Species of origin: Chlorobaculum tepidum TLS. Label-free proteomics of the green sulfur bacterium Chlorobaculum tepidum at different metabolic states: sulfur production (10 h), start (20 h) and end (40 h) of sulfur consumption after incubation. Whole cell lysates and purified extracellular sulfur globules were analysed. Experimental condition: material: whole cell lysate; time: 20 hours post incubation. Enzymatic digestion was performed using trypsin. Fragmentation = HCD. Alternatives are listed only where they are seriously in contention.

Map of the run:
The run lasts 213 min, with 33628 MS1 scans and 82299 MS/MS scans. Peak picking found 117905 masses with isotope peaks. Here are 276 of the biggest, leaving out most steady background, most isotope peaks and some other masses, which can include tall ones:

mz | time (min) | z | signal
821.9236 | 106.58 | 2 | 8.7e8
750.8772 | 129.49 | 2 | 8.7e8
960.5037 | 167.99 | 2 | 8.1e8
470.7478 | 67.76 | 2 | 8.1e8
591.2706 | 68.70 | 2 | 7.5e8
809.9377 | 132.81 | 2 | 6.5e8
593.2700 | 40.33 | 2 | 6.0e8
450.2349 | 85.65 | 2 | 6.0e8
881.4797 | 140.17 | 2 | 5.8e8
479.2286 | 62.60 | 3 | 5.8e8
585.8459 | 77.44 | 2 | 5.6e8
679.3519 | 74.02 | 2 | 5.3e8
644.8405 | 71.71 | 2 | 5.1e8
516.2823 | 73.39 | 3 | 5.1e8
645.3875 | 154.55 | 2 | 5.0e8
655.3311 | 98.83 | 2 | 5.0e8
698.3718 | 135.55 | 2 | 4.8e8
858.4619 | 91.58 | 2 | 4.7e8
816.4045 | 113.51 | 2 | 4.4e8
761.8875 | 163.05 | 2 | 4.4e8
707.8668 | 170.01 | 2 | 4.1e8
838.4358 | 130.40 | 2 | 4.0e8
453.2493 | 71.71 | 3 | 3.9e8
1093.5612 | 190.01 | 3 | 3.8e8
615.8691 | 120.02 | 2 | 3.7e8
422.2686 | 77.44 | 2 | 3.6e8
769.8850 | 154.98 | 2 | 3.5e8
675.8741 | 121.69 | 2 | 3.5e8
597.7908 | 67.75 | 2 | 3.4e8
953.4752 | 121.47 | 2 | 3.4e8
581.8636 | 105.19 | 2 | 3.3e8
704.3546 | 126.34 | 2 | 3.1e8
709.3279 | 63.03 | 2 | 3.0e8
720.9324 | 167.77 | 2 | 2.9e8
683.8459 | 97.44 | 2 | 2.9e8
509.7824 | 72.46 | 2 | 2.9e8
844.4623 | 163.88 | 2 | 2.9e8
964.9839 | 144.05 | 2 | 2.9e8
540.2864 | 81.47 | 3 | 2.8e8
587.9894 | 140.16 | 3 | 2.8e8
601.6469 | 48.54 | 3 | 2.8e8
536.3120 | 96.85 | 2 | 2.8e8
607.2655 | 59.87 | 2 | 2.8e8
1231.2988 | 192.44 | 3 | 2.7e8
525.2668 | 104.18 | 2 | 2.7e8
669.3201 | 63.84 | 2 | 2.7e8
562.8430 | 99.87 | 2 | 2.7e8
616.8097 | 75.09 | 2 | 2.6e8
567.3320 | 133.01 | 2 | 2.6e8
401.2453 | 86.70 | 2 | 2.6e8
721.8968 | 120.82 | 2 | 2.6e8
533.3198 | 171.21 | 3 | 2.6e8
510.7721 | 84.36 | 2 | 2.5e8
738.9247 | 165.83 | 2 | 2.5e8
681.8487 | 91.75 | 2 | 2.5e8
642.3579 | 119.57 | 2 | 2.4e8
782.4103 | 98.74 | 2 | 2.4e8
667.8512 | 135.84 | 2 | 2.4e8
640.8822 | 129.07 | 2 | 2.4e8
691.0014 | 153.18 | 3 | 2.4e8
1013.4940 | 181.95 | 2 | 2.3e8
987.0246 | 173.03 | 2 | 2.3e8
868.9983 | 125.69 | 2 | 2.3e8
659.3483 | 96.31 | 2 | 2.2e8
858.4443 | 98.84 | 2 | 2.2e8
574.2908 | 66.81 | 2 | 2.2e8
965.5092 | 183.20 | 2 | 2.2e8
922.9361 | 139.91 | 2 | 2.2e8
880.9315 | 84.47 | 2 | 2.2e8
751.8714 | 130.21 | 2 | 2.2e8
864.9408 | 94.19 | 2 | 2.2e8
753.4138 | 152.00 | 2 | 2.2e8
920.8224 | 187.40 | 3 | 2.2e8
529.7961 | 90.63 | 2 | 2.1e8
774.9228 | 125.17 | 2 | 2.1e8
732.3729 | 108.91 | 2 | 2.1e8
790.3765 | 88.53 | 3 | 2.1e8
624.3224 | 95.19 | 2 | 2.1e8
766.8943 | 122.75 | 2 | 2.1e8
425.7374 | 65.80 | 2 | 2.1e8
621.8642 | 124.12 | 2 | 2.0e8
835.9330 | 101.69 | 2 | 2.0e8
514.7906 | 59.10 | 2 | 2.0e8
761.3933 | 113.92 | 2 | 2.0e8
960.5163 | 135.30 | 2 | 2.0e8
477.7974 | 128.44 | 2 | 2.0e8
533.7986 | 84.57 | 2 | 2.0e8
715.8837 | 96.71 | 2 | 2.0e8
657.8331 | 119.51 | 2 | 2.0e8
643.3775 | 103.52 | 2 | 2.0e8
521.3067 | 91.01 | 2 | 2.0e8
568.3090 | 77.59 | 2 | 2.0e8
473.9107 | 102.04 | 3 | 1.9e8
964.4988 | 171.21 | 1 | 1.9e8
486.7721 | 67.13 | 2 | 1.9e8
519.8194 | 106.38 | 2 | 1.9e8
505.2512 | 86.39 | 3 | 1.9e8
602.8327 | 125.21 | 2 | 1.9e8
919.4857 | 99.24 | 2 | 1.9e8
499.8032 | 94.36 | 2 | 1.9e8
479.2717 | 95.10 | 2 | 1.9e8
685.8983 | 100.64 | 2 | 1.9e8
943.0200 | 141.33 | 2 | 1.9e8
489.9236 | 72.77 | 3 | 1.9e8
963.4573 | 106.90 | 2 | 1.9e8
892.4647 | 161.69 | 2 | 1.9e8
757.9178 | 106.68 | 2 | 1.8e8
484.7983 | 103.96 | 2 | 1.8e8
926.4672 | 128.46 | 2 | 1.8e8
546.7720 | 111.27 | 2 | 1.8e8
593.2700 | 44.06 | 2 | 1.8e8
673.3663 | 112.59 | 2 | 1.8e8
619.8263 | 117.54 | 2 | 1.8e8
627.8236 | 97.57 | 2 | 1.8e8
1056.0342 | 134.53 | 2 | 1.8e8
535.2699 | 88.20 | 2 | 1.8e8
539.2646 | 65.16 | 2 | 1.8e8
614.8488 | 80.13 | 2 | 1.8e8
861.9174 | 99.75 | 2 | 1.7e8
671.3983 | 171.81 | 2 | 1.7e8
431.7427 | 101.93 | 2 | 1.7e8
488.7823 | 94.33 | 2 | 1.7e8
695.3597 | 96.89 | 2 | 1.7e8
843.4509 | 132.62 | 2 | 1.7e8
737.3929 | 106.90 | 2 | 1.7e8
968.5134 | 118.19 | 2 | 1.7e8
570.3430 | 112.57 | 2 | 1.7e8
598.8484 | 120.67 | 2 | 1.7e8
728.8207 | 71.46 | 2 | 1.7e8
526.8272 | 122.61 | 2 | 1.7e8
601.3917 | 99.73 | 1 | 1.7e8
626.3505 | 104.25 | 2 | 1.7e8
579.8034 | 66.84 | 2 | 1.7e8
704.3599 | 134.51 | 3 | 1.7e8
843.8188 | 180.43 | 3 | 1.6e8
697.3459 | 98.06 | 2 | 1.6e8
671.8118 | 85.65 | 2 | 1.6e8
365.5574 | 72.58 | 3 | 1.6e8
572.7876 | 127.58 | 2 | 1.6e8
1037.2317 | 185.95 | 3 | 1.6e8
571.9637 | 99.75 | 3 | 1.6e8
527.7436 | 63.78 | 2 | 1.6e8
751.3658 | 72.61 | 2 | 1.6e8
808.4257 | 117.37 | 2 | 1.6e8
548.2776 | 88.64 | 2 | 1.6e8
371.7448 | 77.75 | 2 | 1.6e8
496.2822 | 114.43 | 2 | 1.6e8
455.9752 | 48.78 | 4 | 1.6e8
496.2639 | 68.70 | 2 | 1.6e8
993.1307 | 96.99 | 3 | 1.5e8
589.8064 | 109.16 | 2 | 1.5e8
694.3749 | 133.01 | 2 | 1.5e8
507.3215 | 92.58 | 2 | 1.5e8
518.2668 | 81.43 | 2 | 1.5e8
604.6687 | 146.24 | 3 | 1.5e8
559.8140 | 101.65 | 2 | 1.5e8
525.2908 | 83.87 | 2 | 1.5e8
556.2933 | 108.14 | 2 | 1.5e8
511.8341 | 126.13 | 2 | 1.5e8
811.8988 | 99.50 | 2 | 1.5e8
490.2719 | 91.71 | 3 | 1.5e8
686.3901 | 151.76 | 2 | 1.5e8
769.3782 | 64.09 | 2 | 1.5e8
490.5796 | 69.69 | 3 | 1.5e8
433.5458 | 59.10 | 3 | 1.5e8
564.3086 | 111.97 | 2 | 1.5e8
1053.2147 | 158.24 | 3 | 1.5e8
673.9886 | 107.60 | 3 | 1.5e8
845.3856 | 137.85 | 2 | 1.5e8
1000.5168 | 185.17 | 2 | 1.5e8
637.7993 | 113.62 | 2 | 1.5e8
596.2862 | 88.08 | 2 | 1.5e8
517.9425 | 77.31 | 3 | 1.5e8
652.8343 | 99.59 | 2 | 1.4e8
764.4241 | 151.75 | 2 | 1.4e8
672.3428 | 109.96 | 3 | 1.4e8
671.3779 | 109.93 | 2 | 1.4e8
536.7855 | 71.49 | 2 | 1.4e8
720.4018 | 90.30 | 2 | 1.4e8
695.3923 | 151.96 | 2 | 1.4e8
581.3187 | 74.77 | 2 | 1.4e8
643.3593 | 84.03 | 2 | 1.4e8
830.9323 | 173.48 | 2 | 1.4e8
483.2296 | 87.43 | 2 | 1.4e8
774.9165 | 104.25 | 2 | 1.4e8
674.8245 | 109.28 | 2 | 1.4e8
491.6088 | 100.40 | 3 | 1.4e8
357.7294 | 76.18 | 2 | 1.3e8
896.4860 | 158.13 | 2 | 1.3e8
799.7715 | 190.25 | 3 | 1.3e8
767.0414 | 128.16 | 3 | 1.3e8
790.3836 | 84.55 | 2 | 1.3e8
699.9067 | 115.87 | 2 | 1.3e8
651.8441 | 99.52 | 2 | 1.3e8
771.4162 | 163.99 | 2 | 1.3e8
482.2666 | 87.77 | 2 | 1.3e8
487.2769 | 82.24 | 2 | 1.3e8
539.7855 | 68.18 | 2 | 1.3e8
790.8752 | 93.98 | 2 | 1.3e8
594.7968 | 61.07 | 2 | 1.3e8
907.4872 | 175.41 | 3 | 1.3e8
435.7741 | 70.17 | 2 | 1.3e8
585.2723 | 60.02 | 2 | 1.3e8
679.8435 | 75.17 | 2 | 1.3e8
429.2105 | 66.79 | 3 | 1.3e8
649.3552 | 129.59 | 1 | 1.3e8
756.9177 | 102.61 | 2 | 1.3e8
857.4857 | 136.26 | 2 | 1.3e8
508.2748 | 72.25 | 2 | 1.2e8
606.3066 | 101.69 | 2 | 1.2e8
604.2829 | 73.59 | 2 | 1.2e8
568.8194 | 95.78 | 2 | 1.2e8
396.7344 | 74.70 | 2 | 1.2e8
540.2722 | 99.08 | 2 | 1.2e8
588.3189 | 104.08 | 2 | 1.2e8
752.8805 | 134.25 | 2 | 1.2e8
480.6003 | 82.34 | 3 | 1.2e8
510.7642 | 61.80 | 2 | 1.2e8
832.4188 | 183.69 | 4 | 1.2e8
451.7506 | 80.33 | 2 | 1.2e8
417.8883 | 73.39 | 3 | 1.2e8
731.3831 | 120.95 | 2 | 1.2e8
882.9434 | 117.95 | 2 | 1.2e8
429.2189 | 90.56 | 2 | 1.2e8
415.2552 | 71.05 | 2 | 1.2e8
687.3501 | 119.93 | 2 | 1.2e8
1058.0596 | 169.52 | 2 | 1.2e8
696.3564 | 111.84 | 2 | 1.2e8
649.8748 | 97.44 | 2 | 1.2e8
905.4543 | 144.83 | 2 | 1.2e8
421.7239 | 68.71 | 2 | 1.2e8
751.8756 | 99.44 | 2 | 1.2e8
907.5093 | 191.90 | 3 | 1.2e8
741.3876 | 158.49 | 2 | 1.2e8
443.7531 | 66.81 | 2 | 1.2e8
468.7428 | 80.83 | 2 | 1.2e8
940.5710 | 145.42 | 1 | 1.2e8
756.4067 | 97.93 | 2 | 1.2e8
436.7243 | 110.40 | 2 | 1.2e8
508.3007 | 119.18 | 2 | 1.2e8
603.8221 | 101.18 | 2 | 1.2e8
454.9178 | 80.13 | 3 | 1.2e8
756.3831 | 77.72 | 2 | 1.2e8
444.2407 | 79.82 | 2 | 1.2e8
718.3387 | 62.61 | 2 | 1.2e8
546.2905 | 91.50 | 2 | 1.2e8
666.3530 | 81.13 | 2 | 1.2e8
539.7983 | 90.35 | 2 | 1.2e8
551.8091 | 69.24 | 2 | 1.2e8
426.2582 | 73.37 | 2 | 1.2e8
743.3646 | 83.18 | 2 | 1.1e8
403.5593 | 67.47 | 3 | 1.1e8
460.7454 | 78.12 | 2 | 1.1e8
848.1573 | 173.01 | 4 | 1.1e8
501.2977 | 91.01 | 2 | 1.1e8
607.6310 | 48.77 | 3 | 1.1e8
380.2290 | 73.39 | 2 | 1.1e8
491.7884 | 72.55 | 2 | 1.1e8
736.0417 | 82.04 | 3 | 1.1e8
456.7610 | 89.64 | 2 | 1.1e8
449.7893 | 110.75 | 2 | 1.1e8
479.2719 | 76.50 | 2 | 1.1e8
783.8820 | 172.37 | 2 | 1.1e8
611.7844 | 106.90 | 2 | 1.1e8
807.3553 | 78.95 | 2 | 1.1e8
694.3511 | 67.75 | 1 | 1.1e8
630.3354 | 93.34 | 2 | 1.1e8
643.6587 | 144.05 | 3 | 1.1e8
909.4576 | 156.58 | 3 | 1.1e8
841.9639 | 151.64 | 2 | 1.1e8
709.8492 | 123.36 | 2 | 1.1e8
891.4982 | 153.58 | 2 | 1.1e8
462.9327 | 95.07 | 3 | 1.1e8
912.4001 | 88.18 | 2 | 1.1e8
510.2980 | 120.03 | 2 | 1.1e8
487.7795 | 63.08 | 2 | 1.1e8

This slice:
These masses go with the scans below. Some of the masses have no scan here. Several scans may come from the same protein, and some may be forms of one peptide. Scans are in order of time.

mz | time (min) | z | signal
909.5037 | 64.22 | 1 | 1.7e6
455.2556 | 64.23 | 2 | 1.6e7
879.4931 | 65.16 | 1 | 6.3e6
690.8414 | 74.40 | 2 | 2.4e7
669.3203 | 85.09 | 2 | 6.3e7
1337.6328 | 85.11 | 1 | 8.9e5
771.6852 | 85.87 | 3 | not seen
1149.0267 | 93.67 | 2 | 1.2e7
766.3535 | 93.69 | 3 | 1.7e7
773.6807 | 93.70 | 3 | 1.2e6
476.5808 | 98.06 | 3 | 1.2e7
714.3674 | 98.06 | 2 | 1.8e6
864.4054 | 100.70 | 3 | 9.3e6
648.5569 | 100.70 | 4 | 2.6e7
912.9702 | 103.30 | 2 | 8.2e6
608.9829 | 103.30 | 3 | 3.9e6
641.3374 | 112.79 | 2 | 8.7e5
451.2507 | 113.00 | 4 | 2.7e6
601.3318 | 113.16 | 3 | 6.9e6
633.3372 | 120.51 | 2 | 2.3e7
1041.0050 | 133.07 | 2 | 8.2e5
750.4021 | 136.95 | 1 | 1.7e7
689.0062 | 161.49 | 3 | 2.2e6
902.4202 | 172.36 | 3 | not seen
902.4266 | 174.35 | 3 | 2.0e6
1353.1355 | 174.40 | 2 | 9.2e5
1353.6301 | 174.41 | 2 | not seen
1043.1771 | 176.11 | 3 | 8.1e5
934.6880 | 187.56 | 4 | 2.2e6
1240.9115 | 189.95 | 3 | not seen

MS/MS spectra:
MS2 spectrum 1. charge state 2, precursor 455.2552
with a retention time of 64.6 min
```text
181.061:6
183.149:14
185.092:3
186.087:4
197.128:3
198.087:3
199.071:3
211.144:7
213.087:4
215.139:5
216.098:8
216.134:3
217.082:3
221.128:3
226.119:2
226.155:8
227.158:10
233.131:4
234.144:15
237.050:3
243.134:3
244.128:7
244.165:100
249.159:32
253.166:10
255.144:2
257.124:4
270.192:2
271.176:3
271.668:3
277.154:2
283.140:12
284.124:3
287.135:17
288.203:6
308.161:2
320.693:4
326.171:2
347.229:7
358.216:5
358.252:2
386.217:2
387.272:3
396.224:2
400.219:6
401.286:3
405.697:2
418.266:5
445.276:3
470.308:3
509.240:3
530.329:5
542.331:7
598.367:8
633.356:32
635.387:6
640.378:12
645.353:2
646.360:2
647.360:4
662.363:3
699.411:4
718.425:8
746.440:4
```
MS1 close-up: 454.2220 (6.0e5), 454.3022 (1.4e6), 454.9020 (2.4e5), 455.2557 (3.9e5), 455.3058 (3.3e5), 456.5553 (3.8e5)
Peak assignments: 216.134 [y2-H2O+]; 234.144 [y2+]; 249.159 [a2+]; 277.154 [b2+]; 287.135 [int. TNA]; 347.229 [y3+]; 400.219 [int. ITNA]; 418.266 [y4+]; 633.356 [y6+]; 746.440 [y7+]
Top candidate: YITNALSK
Certainty: 0.99
Protein: DUF4136 domain-containing protein (CT1157, Q8KD97)

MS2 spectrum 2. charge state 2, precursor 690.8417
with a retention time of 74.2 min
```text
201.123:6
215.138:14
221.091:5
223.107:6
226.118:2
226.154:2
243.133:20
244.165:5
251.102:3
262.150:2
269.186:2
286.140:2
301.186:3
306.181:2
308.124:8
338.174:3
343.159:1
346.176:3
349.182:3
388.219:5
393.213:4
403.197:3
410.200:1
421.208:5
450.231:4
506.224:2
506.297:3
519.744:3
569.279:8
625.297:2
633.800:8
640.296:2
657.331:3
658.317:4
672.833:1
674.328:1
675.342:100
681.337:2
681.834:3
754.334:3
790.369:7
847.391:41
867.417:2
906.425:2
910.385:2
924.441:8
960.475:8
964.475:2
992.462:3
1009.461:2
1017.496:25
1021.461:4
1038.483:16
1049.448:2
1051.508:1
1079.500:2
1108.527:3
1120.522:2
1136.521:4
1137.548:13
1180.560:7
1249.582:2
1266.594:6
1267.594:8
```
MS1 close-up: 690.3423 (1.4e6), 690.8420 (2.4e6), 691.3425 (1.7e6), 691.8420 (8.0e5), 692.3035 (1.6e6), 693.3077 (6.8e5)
Peak assignments: 201.123 [b2+]; 221.091 [int. YG]; 223.107 [int. SY-CO]; 226.118 [int. PQ]; 251.102 [int. SY]; 262.150 [y2+]; 286.140 [int. IGD]; 308.124 [int. SYG]; 338.174 [y6++]; 343.159 [int. GIGD]; 346.176 [b3-H2O+]; 349.182 [y3+]; 393.213 [a4+]; 403.197 [b4-H2O+]; 421.208 [b4+]; 450.231 [y4+]; 625.297 [y12-H2O++]; 657.331 [y6-H2O+]; 658.317 [y6-NH3+]; 675.342 [y6+]; 681.834 [precursor-H2O++]; 790.369 [y7+]; 847.391 [y8+]; 960.475 [y9+]; 1017.496 [y10+]; 1180.560 [y11+]; 1249.582 [y12-H2O+]; 1267.594 [y12+]
Top candidate: LSYGIGDPQTSSR
Certainty: 0.99
Protein: DUF4136 domain-containing protein (CT1157, Q8KD97)

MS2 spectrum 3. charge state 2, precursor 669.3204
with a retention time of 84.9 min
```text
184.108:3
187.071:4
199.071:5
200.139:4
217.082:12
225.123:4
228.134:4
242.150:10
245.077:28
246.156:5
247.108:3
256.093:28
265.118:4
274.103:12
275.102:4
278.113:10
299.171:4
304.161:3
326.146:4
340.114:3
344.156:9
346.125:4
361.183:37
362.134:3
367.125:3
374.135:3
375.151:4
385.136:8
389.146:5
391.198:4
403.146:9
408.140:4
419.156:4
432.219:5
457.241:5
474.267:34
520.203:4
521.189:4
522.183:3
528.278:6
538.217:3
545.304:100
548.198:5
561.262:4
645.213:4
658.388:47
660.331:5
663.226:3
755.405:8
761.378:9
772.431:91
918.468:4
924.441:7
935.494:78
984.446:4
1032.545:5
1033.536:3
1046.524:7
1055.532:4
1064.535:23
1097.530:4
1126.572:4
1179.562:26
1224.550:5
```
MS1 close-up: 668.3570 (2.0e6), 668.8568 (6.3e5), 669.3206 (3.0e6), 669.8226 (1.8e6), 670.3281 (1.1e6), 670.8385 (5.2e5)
Peak assignments: 187.071 [int. GE]; 199.071 [int. TD-H2O]; 200.139 [int. NI-CO]; 217.082 [int. TD]; 228.134 [int. NI]; 242.150 [int. ALG]; 245.077 [int. DE]; 256.093 [b3-H2O+]; 274.103 [b3+]; 278.113 [int. YN]; 299.171 [int. NIA]; 304.161 [y2+]; 344.156 [y3-NH3+]; 346.125 [int. TDE]; 361.183 [y3+]; 375.151 [a4+]; 385.136 [b4-H2O+]; 391.198 [int. YNI]; 403.146 [b4+]; 408.140 [int. DEY]; 457.241 [y4-NH3+]; 474.267 [y4+]; 522.183 [int. DEYN]; 528.278 [y5-NH3+]; 545.304 [y5+]; 548.198 [b5-H2O+]; 658.388 [y6+]; 663.226 [b6-NH3+]; 755.405 [y7-NH3+]; 772.431 [y7+]; 918.468 [y8-NH3+]; 935.494 [y8+]; 1046.524 [y9-H2O+]; 1064.535 [y9+]; 1179.562 [y10+]
Top candidate: GTDEYNIALGER
Certainty: 0.99
Protein: Peptidoglycan-associated lipoprotein (pal, Q8KEP8)

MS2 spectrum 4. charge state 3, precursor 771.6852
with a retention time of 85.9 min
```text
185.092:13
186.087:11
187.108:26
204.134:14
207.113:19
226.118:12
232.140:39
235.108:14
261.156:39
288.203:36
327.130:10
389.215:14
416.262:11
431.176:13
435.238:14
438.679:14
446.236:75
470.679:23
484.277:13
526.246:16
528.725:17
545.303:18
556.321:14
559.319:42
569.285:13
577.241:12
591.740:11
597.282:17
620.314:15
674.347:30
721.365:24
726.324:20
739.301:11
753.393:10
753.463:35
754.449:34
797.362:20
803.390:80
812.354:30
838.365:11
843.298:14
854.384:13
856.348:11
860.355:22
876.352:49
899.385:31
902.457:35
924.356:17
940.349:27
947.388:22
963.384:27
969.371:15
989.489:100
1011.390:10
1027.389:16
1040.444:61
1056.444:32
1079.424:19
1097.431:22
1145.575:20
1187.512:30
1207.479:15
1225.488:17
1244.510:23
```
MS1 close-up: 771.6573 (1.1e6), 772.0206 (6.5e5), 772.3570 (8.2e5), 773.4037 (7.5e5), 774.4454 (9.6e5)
Peak assignments: 186.087 [int. GAG]; 187.108 [y2-NH3+]; 204.134 [y2+]; 261.156 [y3+]; 389.215 [y4+]; 431.176 [int. SVED]; 446.236 [y5+]; 559.319 [y6+]; 674.347 [y7+]; 803.390 [y8+]; 902.457 [y9+]; 969.371 [b12+]; 989.489 [y10+]; 1079.424 [b14-H2O+]; 1097.431 [b14+]; 1145.575 [y12+]; 1207.479 [b16-H2O+]; 1225.488 [b16+]
Top candidate: AGYGSGM(ox)GGGTGAGAGVSVEDIGQGGK
Certainty: 0.99
Protein: Peptidoglycan-associated lipoprotein (pal, Q8KEP8)
Probably mixed in: MAVSHAEAGADFVSPSDM(ox)M(ox)DGR/3 at m/z 771.66, with 232.140 [y2+]; 526.246 [b5+]; 597.282 [b6+]; 726.324 [b7+]; 797.362 [b8+]; 843.298 [y7+]; 854.384 [b9+]; 940.349 [y8+]; 1040.444 [b11+]; 1187.512 [b12+]

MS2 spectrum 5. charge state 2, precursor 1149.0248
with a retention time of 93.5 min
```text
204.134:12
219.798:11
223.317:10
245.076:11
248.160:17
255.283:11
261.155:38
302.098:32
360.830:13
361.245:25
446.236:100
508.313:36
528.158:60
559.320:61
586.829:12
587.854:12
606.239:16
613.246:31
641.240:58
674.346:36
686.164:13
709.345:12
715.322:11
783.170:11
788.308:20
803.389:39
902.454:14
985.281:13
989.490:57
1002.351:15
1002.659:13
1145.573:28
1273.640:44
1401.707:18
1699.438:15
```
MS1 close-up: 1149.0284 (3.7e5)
Compared with scan 4, the neutral mass is about 16.00 Da lighter. Shared peaks include scan 4's y3+, y5+, y6+, y7+, y8+, y9+, y10+ and y12+.
Peak assignments: 204.134 [y2+]; 245.076 [int. ED]; 261.155 [y3+]; 446.236 [y5+]; 559.320 [y6+]; 606.239 [b7-H2O+]; 674.346 [y7+]; 803.389 [y8+]; 902.454 [y9+]; 989.490 [y10+]; 1145.573 [y12+]; 1273.640 [y14+]; 1401.707 [y16+]
Top candidate: AGYGSGMGGGTGAGAGVSVEDIGQGGK
Certainty: 0.90
Protein: Peptidoglycan-associated lipoprotein (pal, Q8KEP8)

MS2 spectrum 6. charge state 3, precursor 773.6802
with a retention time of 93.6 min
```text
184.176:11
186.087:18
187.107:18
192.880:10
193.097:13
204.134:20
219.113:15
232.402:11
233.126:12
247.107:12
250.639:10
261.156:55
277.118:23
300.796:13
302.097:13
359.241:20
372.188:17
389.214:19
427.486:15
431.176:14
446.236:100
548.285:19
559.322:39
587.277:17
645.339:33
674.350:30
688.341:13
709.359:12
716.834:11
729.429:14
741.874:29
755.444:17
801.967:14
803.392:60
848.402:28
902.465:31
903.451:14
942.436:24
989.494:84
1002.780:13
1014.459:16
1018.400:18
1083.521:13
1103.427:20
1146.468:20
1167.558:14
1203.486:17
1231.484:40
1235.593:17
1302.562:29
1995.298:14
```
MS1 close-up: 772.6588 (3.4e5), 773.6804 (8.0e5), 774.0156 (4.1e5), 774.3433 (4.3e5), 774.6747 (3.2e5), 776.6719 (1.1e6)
Peak assignments: no ion series assigned
Top candidate: none found

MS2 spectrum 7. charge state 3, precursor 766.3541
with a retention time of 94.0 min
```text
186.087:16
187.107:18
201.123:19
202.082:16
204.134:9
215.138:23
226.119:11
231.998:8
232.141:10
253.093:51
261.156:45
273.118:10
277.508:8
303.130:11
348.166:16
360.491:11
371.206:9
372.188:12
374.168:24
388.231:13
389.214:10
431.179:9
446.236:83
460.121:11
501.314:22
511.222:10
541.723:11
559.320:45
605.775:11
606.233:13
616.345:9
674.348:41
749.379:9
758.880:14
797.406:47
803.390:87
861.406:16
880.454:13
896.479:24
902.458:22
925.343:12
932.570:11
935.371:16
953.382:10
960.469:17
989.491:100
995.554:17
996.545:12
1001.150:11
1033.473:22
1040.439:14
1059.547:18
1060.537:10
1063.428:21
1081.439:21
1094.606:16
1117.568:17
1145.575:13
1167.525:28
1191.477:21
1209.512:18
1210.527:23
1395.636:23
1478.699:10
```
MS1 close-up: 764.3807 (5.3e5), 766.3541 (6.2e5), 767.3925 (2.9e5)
The same neutral mass as scan 5, at another charge. The peaks in common include scan 5's y3+, y5+, y6+, y7+, y8+, y9+, y10+ and y12+.
Peak assignments: 186.087 [int. GQ]; 187.107 [y2-NH3+]; 202.082 [int. GSG]; 204.134 [y2+]; 261.156 [y3+]; 273.118 [int. GGGT]; 371.206 [y4-H2O+]; 372.188 [y4-NH3+]; 389.214 [y4+]; 431.179 [int. SVED]; 446.236 [y5+]; 559.320 [y6+]; 606.233 [b7-H2O+]; 674.348 [y7+]; 803.390 [y8+]; 902.458 [y9+]; 935.371 [b12-H2O+]; 953.382 [b12+]; 989.491 [y10+]; 1063.428 [b14-H2O+]; 1081.439 [b14+]; 1145.575 [y12+]; 1191.477 [b16-H2O+]
Top candidate: AGYGSGMGGGTGAGAGVSVEDIGQGGK
Certainty: 0.99
Protein: Peptidoglycan-associated lipoprotein (pal, Q8KEP8)

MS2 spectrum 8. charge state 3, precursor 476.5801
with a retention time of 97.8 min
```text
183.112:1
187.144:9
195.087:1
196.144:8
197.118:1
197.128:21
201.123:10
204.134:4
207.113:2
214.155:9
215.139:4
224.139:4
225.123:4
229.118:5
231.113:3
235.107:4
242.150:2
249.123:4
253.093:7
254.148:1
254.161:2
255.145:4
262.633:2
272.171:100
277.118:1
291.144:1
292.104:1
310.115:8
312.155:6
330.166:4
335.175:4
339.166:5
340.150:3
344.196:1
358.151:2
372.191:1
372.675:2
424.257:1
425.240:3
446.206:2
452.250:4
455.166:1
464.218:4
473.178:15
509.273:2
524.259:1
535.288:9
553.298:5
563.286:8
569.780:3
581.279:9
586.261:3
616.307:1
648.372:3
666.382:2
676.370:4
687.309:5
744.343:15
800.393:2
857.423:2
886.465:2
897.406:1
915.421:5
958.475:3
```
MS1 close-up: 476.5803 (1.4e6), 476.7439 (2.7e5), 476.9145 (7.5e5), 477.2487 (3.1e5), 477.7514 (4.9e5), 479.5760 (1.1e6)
Peak assignments: 187.144 [int. LT-CO]; 195.087 [int. GH]; 197.128 [int. LT-H2O]; 201.123 [int. ID-CO]; 214.155 [a2+]; 215.139 [int. LT]; 224.139 [b2-H2O+]; 225.123 [b2-NH3+]; 229.118 [int. ID]; 242.150 [b2+]; 253.093 [int. HD]; 254.161 [y2-H2O+]; 255.145 [y2-NH3+]; 262.633 [y4++]; 272.171 [y2+]; 291.144 [y5++]; 310.115 [int. GHD]; 312.155 [int. DLT-H2O]; 330.166 [int. DLT]; 339.166 [b3-H2O+]; 340.150 [b3-NH3+]; 358.151 [int. YGH]; 372.675 [y6++]; 452.250 [b4-H2O+]; 473.178 [int. YGHD]; 524.259 [y4+]; 553.298 [b5-H2O+]; 569.780 [b10-H2O++]; 581.279 [y5+]; 666.382 [b6-H2O+]; 744.343 [y6+]; 857.423 [y7+]; 886.465 [b8-H2O+]; 958.475 [y8+]
Top candidate: QIDLTIYGHDPR
Certainty: 0.99
Protein: DUF4136 domain-containing protein (CT1157, Q8KD97)
Probably mixed in: EFIVEMGK/2 at m/z 476.75, with 204.134 [y2+]; 277.118 [b2+]; 335.175 [y3+]; 464.218 [y4+]; 563.286 [y5+]; 676.370 [y6+]

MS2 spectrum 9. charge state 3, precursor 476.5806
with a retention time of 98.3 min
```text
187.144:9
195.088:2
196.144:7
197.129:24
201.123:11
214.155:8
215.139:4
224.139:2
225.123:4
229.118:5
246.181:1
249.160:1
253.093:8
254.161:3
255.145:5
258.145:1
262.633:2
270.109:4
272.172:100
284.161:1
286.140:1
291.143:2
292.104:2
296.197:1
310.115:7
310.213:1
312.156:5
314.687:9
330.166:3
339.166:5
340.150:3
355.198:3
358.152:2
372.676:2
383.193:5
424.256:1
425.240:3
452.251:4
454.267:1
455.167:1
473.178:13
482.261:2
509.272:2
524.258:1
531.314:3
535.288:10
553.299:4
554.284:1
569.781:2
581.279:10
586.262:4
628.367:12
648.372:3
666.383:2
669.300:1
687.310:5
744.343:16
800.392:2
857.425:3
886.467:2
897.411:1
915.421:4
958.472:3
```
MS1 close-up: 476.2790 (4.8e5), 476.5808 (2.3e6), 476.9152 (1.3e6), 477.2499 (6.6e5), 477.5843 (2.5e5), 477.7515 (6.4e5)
Same precursor as scan 8. The peaks in common include scan 8's y4+, y4++, y5+, y5++, y6+, y6++, y7+ and y8+.
Peak assignments: 187.144 [int. LT-CO]; 195.088 [int. GH]; 197.129 [int. LT-H2O]; 201.123 [int. ID-CO]; 214.155 [a2+]; 215.139 [int. LT]; 224.139 [b2-H2O+]; 225.123 [b2-NH3+]; 229.118 [int. ID]; 253.093 [int. HD]; 254.161 [y2-H2O+]; 255.145 [y2-NH3+]; 262.633 [y4++]; 272.172 [y2+]; 291.143 [y5++]; 310.115 [int. GHD]; 312.156 [int. DLT-H2O]; 330.166 [int. DLT]; 339.166 [b3-H2O+]; 340.150 [b3-NH3+]; 358.152 [int. YGH]; 372.676 [y6++]; 452.251 [b4-H2O+]; 473.178 [int. YGHD]; 524.258 [y4+]; 553.299 [b5-H2O+]; 554.284 [b5-NH3+]; 569.781 [b10-H2O++]; 581.279 [y5+]; 666.383 [b6-H2O+]; 744.343 [y6+]; 857.425 [y7+]; 886.467 [b8-H2O+]; 958.472 [y8+]
Top candidate: QIDLTIYGHDPR
Certainty: 0.99
Protein: DUF4136 domain-containing protein (CT1157, Q8KD97)

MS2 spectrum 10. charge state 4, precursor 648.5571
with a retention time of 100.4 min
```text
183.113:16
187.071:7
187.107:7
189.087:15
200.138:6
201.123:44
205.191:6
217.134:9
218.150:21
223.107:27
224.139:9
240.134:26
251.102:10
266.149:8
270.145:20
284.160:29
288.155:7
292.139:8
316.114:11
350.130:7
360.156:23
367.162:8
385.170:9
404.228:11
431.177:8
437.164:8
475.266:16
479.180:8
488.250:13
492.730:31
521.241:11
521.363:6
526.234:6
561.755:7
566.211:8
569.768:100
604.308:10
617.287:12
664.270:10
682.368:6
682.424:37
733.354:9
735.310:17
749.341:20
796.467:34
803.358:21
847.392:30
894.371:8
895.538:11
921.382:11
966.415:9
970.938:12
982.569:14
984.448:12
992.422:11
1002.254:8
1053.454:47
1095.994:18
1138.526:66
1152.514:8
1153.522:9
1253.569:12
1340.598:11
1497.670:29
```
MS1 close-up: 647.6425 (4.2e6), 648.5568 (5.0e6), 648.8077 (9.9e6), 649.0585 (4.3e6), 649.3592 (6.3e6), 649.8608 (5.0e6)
Peak assignments: 183.113 [b2-H2O+]; 187.071 [int. GE]; 187.107 [int. VS]; 189.087 [int. ST]; 200.138 [y2-H2O+]; 201.123 [b2+]; 218.150 [y2+]; 223.107 [int. SY-CO]; 251.102 [int. SY]; 270.145 [int. STV-H2O]; 284.160 [b3-H2O+]; 288.155 [int. STV]; 292.139 [int. PGH]; 316.114 [int. GEE]; 360.156 [int. PFD]; 404.228 [y3+]; 437.164 [int. SYGE]; 475.266 [y4+]; 479.180 [int. YGEE]; 488.250 [int. KPFD]; 492.730 [y8++]; 521.241 [y9++]; 569.768 [y10++]; 604.308 [y5+]; 664.270 [int. PGHNEE]; 733.354 [y6+]; 749.341 [y13++]; 847.392 [y7+]; 970.938 [y17++]; 984.448 [y8+]; 1095.994 [y19++]; 1138.526 [y10+]; 1497.670 [y13+]
Top candidate: LSTVSYGEEKPFDPGHNEEAWAK
Certainty: 0.99
Protein: Peptidoglycan-associated lipoprotein (pal, Q8KEP8)
Probably mixed in: VDTSVNPLLSPR/2 at m/z 649.36, with 682.424 [y6+]; 796.467 [y7+]; 895.538 [y8+]; 982.569 [y9+]

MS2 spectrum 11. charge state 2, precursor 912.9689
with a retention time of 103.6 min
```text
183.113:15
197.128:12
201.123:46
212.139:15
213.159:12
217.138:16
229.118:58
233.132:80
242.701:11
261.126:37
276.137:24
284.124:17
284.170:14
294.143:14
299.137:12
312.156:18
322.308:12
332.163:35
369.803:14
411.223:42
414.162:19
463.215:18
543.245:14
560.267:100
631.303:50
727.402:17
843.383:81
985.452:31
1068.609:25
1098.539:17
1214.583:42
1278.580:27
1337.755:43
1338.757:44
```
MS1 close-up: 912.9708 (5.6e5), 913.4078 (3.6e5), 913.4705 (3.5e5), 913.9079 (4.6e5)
Peak assignments: 201.123 [a2+]; 229.118 [b2+]; 284.124 [int. APD]; 299.137 [int. PSN]; 411.223 [b4-H2O+]; 414.162 [int. PSND]; 463.215 [y4+]; 543.245 [y5-NH3+]; 560.267 [y5+]; 631.303 [y6+]; 727.402 [b7+]; 843.383 [y8+]; 985.452 [y10+]; 1098.539 [y11+]
Top candidate: VEVTVQALAAPDAPSNDK
Certainty: 0.90
Protein: DUF4136 domain-containing protein (CT1157, Q8KD97)

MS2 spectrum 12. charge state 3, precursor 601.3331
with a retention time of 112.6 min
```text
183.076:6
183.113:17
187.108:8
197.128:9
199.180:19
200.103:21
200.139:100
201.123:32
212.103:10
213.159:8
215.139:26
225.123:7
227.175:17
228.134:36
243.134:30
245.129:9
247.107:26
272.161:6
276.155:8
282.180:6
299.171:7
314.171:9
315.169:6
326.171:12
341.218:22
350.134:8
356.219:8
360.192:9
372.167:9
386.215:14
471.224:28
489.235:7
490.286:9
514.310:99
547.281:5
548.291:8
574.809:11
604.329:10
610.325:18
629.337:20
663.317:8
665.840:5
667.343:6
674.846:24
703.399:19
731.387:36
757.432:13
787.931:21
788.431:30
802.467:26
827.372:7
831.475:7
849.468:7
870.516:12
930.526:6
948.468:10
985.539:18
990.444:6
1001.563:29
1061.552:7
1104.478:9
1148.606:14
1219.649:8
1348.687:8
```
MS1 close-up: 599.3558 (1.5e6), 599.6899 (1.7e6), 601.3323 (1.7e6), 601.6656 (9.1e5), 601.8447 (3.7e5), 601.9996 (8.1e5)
Peak assignments: 199.180 [int. LI-CO]; 200.139 [a2+]; 212.103 [int. PN]; 215.139 [int. LE-CO]; 225.123 [int. LE-H2O]; 227.175 [int. LI]; 228.134 [b2+]; 243.134 [int. LE]; 314.171 [int. LEA]; 315.169 [y5++]; 341.218 [b3+]; 350.134 [int. AYD]; 356.219 [int. ILE]; 514.310 [y4+]; 574.809 [y9++]; 610.325 [y10++]; 629.337 [y5+]; 665.840 [y11-H2O++]; 674.846 [y11++]; 731.387 [y12++]; 757.432 [y6+]; 787.931 [y13++]; 788.431 [y13++ iso1]; 870.516 [y7+]; 985.539 [y8+]; 1148.606 [y9+]; 1219.649 [y10+]; 1348.687 [y11+]
Top candidate: NLILEAYDLKDPNRK
Certainty: 0.99
Protein: DUF4136 domain-containing protein (CT1157, Q8KD97)

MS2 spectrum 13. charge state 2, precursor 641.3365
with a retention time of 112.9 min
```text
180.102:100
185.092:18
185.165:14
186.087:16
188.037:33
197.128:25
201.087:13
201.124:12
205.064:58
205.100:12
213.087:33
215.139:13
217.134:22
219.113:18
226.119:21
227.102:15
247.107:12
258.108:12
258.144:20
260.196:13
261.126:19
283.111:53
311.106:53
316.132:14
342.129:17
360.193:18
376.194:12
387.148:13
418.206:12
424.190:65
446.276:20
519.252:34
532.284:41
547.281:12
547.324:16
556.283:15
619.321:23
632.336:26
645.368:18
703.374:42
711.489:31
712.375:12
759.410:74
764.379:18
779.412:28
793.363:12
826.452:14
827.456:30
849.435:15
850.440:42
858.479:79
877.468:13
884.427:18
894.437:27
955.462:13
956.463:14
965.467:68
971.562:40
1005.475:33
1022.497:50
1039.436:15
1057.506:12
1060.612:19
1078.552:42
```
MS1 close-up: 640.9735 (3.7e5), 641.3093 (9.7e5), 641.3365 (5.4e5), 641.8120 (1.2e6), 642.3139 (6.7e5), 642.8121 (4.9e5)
Peak assignments: 247.107 [b2-CH4SO+]; 283.111 [a2+]; 311.106 [b2+]; 360.193 [b3-CH4SO+]; 376.194 [y4+]; 424.190 [b3+]; 532.284 [y6+]; 645.368 [y7+]; 759.410 [y8+]; 858.479 [y9+]; 971.562 [y10+]
Top candidate: M(ox)YLVNLGVSGGR
Certainty: 0.99
Protein: Peptidoglycan-associated lipoprotein (pal, Q8KEP8)

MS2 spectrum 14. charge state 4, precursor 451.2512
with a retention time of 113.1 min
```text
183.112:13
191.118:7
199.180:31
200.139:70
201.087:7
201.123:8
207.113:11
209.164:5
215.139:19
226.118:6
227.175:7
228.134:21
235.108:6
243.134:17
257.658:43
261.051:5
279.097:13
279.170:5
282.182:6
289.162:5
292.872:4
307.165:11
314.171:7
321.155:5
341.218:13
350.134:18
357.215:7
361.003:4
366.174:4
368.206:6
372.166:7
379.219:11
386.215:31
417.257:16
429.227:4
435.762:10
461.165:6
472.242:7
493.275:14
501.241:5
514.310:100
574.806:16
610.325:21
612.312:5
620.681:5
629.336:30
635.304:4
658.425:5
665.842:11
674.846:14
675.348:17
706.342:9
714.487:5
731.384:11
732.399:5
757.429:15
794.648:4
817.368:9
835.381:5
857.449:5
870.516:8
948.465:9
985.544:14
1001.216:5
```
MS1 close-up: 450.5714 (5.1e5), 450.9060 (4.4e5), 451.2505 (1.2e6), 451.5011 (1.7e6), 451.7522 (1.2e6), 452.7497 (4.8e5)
The same neutral mass as scan 12, in a different charge state. Recurring here: that scan's y5+, y6+, y7+, y8+, y9++, y10++, y11++ and y12++.
Peak assignments: 199.180 [int. LI-CO]; 200.139 [a2+]; 201.087 [int. EA]; 207.113 [int. AY-CO]; 215.139 [int. LE-CO]; 227.175 [int. LI]; 228.134 [b2+]; 235.108 [int. AY]; 243.134 [int. LE]; 257.658 [y4++]; 279.097 [int. YD]; 314.171 [int. LEA]; 341.218 [b3+]; 350.134 [int. AYD]; 357.215 [int. DLK]; 368.206 [int. PNR]; 379.219 [y6++]; 417.257 [y3+]; 435.762 [y7++]; 472.242 [int. DLKD]; 493.275 [y8++]; 514.310 [y4+]; 574.806 [y9++]; 610.325 [y10++]; 612.312 [y5-NH3+]; 629.336 [y5+]; 665.842 [y11-H2O++]; 674.846 [y11++]; 675.348 [y11++ iso1]; 731.384 [y12++]; 757.429 [y6+]; 870.516 [y7+]; 985.544 [y8+]
Top candidate: NLILEAYDLKDPNRK
Certainty: 0.99
Protein: DUF4136 domain-containing protein (CT1157, Q8KD97)

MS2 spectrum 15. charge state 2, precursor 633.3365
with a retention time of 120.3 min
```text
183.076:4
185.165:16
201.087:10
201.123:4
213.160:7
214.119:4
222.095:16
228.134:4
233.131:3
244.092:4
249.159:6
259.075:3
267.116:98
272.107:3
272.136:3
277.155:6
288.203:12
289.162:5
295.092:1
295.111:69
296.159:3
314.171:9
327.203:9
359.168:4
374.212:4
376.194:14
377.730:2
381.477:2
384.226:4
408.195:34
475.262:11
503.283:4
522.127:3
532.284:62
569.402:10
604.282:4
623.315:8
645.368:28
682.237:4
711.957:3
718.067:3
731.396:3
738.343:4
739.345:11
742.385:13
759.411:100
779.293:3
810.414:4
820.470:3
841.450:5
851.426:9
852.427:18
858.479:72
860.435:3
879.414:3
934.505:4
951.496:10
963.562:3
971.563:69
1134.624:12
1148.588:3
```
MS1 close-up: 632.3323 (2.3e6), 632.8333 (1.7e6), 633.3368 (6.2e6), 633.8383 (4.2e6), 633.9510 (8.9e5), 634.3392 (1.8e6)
Against scan 13, this peptide measures about 16.00 Da lighter. Recurring here: scan 13's y4+, y6+, y7+, y8+, y9+ and y10+. Shifted by that mass: scan 13's b2+ to 295.111, b3+ to 408.195.
Peak assignments: 185.165 [int. LV-CO]; 213.160 [int. LV]; 214.119 [int. VN]; 228.134 [int. NL]; 249.159 [int. YL-CO]; 267.116 [a2+]; 272.136 [y3-NH3+]; 277.155 [int. YL]; 289.162 [y3+]; 295.111 [b2+]; 327.203 [int. LVN]; 359.168 [y4-NH3+]; 376.194 [y4+]; 384.226 [int. VNLG]; 408.195 [b3+]; 475.262 [y5+]; 532.284 [y6+]; 604.282 [b5-NH3+]; 645.368 [y7+]; 742.385 [y8-NH3+]; 759.411 [y8+]; 841.450 [y9-NH3+]; 858.479 [y9+]; 971.563 [y10+]; 1134.624 [y11+]
Top candidate: MYLVNLGVSGGR
Certainty: 0.99
Protein: Peptidoglycan-associated lipoprotein (pal, Q8KEP8)

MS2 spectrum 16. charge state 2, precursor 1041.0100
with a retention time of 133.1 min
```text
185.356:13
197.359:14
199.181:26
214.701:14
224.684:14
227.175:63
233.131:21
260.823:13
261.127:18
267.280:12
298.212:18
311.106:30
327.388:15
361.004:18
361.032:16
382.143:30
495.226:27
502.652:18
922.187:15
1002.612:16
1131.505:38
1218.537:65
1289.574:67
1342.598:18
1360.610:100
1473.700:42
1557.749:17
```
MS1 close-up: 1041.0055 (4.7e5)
Peak assignments: 199.181 [a2+]; 227.175 [b2+]; 233.131 [int. M(ox)I-CO]; 261.127 [int. M(ox)I]; 298.212 [b3+]; 311.106 [int. YM(ox)]; 382.143 [int. AYM(ox)]; 495.226 [int. LAYM(ox)]; 1131.505 [y10+]; 1218.537 [y11+]; 1289.574 [y12+]; 1342.598 [y13-H2O+]; 1360.610 [y13+]; 1473.700 [y14+]
Top candidate: ILAYM(ox)IAASSEYFGTNTGR
Certainty: 0.90
Protein: DUF4136 domain-containing protein (CT1157, Q8KD97)

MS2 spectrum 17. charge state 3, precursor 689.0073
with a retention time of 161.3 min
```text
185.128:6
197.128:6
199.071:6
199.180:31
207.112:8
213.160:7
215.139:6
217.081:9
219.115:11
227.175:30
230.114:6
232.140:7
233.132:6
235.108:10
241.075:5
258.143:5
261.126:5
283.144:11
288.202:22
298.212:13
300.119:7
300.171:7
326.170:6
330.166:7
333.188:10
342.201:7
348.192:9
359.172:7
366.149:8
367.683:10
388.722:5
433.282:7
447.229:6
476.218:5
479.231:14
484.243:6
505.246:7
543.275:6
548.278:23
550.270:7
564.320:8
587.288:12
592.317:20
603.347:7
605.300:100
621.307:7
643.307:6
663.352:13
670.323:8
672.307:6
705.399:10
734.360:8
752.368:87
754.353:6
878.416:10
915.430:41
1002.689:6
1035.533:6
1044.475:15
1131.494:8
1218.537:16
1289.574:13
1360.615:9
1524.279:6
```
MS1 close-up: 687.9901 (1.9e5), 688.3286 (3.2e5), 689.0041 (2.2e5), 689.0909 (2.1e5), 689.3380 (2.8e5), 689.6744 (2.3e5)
Against scan 16, the neutral mass is about 16.01 Da lighter. Shared peaks include scan 16's b2+, b3+, y11+, y12+ and y13+.
Peak assignments: 185.128 [int. LA]; 199.071 [int. SE-H2O]; 199.180 [a2+]; 207.112 [int. AY-CO]; 217.081 [int. SE]; 227.175 [b2+]; 230.114 [int. AAS]; 232.140 [y2+]; 235.108 [int. AY]; 298.212 [b3+]; 333.188 [y3+]; 348.192 [int. LAY]; 366.149 [int. AYM]; 367.683 [y7-H2O++]; 447.229 [y4+]; 479.231 [int. LAYM]; 548.278 [y5+]; 564.320 [a5+]; 587.288 [y6-H2O+]; 592.317 [b5+]; 605.300 [y6+]; 705.399 [b6+]; 734.360 [y7-H2O+]; 752.368 [y7+]; 915.430 [y8+]; 1044.475 [y9+]; 1218.537 [y11+]; 1289.574 [y12+]; 1360.615 [y13+]
Top candidate: ILAYMIAASSEYFGTNTGR
Certainty: 0.99
Protein: DUF4136 domain-containing protein (CT1157, Q8KD97)

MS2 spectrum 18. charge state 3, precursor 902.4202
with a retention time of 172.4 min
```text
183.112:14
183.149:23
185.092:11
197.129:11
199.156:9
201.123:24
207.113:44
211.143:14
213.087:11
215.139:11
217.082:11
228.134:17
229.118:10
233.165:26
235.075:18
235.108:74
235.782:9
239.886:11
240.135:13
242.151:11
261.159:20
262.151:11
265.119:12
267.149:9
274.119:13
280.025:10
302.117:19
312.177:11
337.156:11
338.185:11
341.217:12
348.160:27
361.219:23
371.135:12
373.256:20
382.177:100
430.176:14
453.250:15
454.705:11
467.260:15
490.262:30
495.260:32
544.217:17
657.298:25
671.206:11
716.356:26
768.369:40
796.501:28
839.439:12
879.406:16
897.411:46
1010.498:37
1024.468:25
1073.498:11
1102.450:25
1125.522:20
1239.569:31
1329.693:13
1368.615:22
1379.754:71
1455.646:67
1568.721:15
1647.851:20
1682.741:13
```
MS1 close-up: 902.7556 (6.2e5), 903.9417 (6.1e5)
Peak assignments: 183.112 [int. LS-H2O]; 197.129 [int. VP]; 201.123 [int. LS]; 207.113 [a2+]; 217.082 [int. SE]; 228.134 [int. NL]; 229.118 [int. DL]; 233.165 [int. FI-CO]; 235.108 [b2+]; 261.159 [int. FI]; 262.151 [y2+]; 302.117 [int. PGM(ox)]; 361.219 [y3+]; 382.177 [b3+]; 430.176 [int. PGM(ox)Q]; 490.262 [y4+]; 495.260 [b4+]; 544.217 [int. PGM(ox)QN]; 657.298 [int. PGM(ox)QNL]; 768.369 [y6+]; 879.406 [y7-H2O+]; 897.411 [y7+]; 1010.498 [y8+]; 1125.522 [y9+]; 1239.569 [y10+]; 1368.615 [y11+]; 1455.646 [y12+]; 1568.721 [y13+]
Top candidate: SFFIVPGM(ox)QNLSENDLEFMEVSR
Certainty: 0.99
Protein: DUF4136 domain-containing protein (CT1157, Q8KD97)
Probably mixed in: M(ox)SLAGVDVGLVHMPDEIEPVAIQLR/3 at m/z 902.47, with 235.075 [b2+]; 348.160 [b3+]; 796.501 [y7+]; 1379.754 [y12+]; 1647.851 [y14+]

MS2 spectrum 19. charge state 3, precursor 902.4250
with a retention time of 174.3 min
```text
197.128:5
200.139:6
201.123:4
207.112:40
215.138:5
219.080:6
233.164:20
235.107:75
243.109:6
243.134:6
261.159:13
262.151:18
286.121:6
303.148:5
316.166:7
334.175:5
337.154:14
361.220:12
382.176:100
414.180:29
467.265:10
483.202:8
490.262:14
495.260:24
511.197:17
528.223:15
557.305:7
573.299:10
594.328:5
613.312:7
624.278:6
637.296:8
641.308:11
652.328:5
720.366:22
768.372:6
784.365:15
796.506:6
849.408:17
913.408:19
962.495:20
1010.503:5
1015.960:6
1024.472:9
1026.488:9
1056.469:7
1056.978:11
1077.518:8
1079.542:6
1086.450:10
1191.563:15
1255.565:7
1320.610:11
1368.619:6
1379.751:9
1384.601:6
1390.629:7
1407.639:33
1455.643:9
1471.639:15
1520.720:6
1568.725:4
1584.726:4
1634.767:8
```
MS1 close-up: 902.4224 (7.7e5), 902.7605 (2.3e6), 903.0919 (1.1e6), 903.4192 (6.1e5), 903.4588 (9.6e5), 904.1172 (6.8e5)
Same precursor as scan 18, but 2 min later. A modification may sit on another residue here, which would move the fragments between the two sites. The peaks in common include scan 18's b2+, b3+, b4+, y2+, y3+ and y4+.
Peak assignments: 197.128 [int. VP]; 201.123 [int. LS]; 207.112 [a2+]; 215.138 [int. LE-CO]; 233.164 [int. FI-CO]; 235.107 [b2+]; 243.109 [int. QN]; 243.134 [int. LE]; 261.159 [int. FI]; 262.151 [y2+]; 286.121 [int. PGM]; 361.220 [y3+]; 382.176 [b3+]; 414.180 [int. PGMQ]; 467.265 [a4+]; 490.262 [y4+]; 495.260 [b4+]; 528.223 [int. PGMQN]; 573.299 [y5-CH4SO+]; 594.328 [b5+]; 637.296 [y5+]; 641.308 [int. PGMQNL]; 720.366 [y6-CH4SO+]; 784.365 [y6+]; 849.408 [y7-CH4SO+]; 913.408 [y7+]; 962.495 [y8-CH4SO+]; 1024.472 [y18-CH4SO++]; 1026.488 [y8+]; 1056.469 [y18++]; 1056.978 [y18++ iso1]; 1077.518 [y9-CH4SO+]; 1191.563 [y10-CH4SO+]; 1255.565 [y10+]; 1320.610 [y11-CH4SO+]; 1384.601 [y11+]; 1407.639 [y12-CH4SO+]; 1471.639 [y12+]; 1520.720 [y13-CH4SO+]; 1584.726 [y13+]; 1634.767 [y14-CH4SO+]
Top candidate: SFFIVPGMQNLSENDLEFM(ox)EVSR
Certainty: 0.99
Protein: DUF4136 domain-containing protein (CT1157, Q8KD97)

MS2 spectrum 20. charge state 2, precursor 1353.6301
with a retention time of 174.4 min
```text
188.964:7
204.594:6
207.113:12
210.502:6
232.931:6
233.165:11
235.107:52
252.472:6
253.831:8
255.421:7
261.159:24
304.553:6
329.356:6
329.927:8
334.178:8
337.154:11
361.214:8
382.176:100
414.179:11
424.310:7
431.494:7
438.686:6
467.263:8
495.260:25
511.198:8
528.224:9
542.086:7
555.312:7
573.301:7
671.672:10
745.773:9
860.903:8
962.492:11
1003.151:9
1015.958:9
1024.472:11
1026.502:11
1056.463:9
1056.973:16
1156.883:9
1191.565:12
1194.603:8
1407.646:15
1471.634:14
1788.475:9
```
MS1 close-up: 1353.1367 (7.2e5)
Peak assignments: 207.113 [a2+]; 233.165 [int. FI-CO]; 235.107 [b2+]; 261.159 [int. FI]; 382.176 [b3+]; 414.179 [int. PGMQ]; 467.263 [a4+]; 495.260 [b4+]; 528.224 [int. PGMQN]; 573.301 [y5-CH4SO+]; 962.492 [y8-CH4SO+]; 1024.472 [y18-CH4SO++]; 1056.463 [y18++]; 1056.973 [y18++ iso1]; 1191.565 [y10-CH4SO+]; 1407.646 [y12-CH4SO+]; 1471.634 [y12+]
Top candidate: SFFIVPGMQNLSENDLEFM(ox)EVSR selected as M+1
Certainty: 0.50
Not ruled out: SFFIVPGMQN(deam)LSENDLEFM(ox)EVSR, 0.30; SFFIVPGMQ(deam)NLSENDLEFM(ox)EVSR, 0.10
Protein: DUF4136 domain-containing protein (CT1157, Q8KD97)

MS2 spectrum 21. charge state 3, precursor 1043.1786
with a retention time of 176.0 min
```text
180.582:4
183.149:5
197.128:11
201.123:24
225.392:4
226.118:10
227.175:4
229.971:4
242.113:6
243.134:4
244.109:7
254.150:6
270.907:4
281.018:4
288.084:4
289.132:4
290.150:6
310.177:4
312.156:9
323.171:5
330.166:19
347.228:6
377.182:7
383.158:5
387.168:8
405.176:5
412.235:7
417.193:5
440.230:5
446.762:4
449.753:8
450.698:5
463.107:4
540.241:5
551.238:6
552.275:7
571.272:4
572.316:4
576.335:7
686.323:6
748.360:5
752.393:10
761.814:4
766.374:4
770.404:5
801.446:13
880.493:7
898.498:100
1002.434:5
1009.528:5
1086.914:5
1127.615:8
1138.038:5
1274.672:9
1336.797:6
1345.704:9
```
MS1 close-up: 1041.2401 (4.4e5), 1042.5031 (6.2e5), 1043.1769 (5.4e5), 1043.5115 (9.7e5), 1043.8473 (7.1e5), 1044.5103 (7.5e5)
Peak assignments: 197.128 [int. PV]; 201.123 [b2+]; 226.118 [int. QP]; 242.113 [int. SPG]; 243.134 [int. EI]; 244.109 [int. GW]; 254.150 [int. PVG]; 312.156 [b3-H2O+]; 323.171 [int. QPP]; 330.166 [b3+]; 347.228 [y3+]; 377.182 [int. FTQ]; 405.176 [int. SPGY]; 440.230 [int. PVGW]; 449.753 [y8++]; 552.275 [int. PPQTQ]; 571.272 [int. PVGWM]; 576.335 [y5+]; 801.446 [y7+]; 880.493 [y8-H2O+]; 898.498 [y8+]; 1009.528 [y9-NH3+]; 1127.615 [y10+]; 1274.672 [y11+]
Top candidate: TVEISPGYSYPVGWMWFTQPPQTQTVK
Certainty: 0.90
Protein: DUF4136 domain-containing protein (CT1157, Q8KD97)

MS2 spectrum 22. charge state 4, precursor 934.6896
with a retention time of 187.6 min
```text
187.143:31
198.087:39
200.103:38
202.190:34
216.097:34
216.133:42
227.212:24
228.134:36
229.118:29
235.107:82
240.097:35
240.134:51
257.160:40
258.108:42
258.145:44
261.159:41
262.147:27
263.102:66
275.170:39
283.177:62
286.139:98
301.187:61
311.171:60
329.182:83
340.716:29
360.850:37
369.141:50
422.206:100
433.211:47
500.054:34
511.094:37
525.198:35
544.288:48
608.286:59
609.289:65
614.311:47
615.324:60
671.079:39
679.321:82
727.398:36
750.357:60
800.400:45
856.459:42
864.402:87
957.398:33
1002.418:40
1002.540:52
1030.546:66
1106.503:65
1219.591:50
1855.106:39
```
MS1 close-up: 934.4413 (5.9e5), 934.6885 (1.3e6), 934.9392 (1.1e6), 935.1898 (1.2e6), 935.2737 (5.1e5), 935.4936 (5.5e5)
Peak assignments: 198.087 [b3-H2O+]; 216.097 [b3+]; 257.160 [y2-H2O+]; 258.145 [y2-NH3+]; 275.170 [y2+]; 286.139 [int. IGD]; 301.187 [a4+]; 311.171 [b4-H2O+]; 329.182 [b4+]; 422.206 [y3+]; 433.211 [int. GDIF]; 525.198 [int. FDFD]; 544.288 [y4-CH4SO+]; 608.286 [y4+]; 609.289 [y4+ iso1]; 614.311 [b7+]; 615.324 [y5-CH4SO+]; 679.321 [y5+]; 727.398 [b8+]; 750.357 [y6+]; 800.400 [y7-CH4SO+]; 856.459 [b9-H2O+]; 864.402 [y7+]; 1106.503 [y9+]; 1219.591 [y10+]
Top candidate: AGSIIGDIFFDFDSSALSSEAQEQLNQNAAWM(ox)QK selected as M+1
Certainty: 0.85
Protein: Peptidoglycan-associated lipoprotein (pal, Q8KEP8)

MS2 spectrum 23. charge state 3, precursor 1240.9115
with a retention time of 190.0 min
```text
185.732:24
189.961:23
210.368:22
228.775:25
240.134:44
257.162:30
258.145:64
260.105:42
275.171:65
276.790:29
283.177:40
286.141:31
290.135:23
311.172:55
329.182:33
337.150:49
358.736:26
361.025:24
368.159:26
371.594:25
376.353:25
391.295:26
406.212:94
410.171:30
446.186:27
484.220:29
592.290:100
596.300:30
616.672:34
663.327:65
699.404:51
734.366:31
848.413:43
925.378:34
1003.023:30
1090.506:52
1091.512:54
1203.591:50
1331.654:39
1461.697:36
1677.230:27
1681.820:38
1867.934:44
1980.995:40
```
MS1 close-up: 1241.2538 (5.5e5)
Peak assignments: 257.162 [y2-H2O+]; 258.145 [y2-NH3+]; 260.105 [int. MQ]; 275.171 [y2+]; 286.141 [int. IGD]; 311.172 [b4-H2O+]; 329.182 [b4+]; 406.212 [y3+]; 410.171 [int. FFD]; 446.186 [int. WMQ]; 592.290 [y4+]; 596.300 [b7-H2O+]; 663.327 [y5+]; 734.366 [y6+]; 848.413 [y7+]; 1090.506 [y9+]; 1091.512 [y9+ iso1]; 1203.591 [y10+]; 1331.654 [y11+]
Top candidate: AGSIIGDIFFDFDSSALSSEAQ(deam)EQLNQNAAWMQK selected as M+1
Certainty: 0.40
Not ruled out: AGSIIGDIFFDFDSSALSSEAQEQLNQNAAWMQK selected as M+2, 0.30; AGSIIGDIFFDFDSSALSSEAQEQ(deam)LNQNAAWMQK selected as M+1, 0.20
Protein: Peptidoglycan-associated lipoprotein (pal, Q8KEP8)

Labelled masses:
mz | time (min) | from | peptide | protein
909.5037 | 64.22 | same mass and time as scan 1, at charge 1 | YITNALSK | DUF4136 domain-containing protein (Q8KD97)
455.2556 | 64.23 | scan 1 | YITNALSK | DUF4136 domain-containing protein (Q8KD97)
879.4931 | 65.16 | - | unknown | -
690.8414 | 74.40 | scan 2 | LSYGIGDPQTSSR | DUF4136 domain-containing protein (Q8KD97)
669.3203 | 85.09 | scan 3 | GTDEYNIALGER | pal
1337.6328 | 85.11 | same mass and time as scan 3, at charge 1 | GTDEYNIALGER | pal
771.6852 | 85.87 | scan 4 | AGYGSGM(ox)GGGTGAGAGVSVEDIGQGGK | pal
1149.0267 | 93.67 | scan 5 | AGYGSGMGGGTGAGAGVSVEDIGQGGK | pal
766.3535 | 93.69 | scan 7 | AGYGSGMGGGTGAGAGVSVEDIGQGGK | pal
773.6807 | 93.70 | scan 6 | unknown | -
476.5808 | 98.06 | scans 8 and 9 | QIDLTIYGHDPR | DUF4136 domain-containing protein (Q8KD97)
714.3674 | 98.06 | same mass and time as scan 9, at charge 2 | QIDLTIYGHDPR | DUF4136 domain-containing protein (Q8KD97)
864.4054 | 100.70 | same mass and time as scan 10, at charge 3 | LSTVSYGEEKPFDPGHNEEAWAK | pal
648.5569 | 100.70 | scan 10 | LSTVSYGEEKPFDPGHNEEAWAK | pal
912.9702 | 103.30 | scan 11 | VEVTVQALAAPDAPSNDK | DUF4136 domain-containing protein (Q8KD97)
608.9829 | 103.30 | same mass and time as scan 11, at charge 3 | VEVTVQALAAPDAPSNDK | DUF4136 domain-containing protein (Q8KD97)
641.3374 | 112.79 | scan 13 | M(ox)YLVNLGVSGGR | pal
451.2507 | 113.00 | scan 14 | NLILEAYDLKDPNRK | DUF4136 domain-containing protein (Q8KD97)
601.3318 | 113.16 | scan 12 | NLILEAYDLKDPNRK | DUF4136 domain-containing protein (Q8KD97)
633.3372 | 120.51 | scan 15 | MYLVNLGVSGGR | pal
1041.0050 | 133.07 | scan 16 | ILAYM(ox)IAASSEYFGTNTGR | DUF4136 domain-containing protein (Q8KD97)
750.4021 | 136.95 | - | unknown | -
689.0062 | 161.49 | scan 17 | ILAYMIAASSEYFGTNTGR | DUF4136 domain-containing protein (Q8KD97)
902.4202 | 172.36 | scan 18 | SFFIVPGM(ox)QNLSENDLEFMEVSR | DUF4136 domain-containing protein (Q8KD97)
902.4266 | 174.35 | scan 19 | SFFIVPGMQNLSENDLEFM(ox)EVSR | DUF4136 domain-containing protein (Q8KD97)
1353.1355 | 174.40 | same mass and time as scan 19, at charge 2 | SFFIVPGMQNLSENDLEFM(ox)EVSR | DUF4136 domain-containing protein (Q8KD97)
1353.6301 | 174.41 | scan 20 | SFFIVPGMQNLSENDLEFM(ox)EVSR selected as M+1 (uncertain) | DUF4136 domain-containing protein (Q8KD97)
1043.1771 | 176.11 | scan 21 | TVEISPGYSYPVGWMWFTQPPQTQTVK | DUF4136 domain-containing protein (Q8KD97)
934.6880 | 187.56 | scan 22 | AGSIIGDIFFDFDSSALSSEAQEQLNQNAAWM(ox)QK selected as M+1 | pal
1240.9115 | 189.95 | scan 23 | AGSIIGDIFFDFDSSALSSEAQ(deam)EQLNQNAAWMQK selected as M+1 (uncertain) | pal

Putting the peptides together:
- Scans 1, 2, 8, 9, 11, 12, 14, 16, 17, 18, 19, 20 and 21: 8 peptides of DUF4136 domain-containing protein (CT1157, Q8KD97). These scans cover residues 44-92, 110-149, 156-170 and 190-220 of its 226 residues.
- Scans 3, 4, 5, 7, 10, 13, 15, 22 and 23: 5 peptides of Peptidoglycan-associated lipoprotein (pal, Q8KEP8). These scans cover residues 33-93, 109-120 and 127-161 of its 170 residues.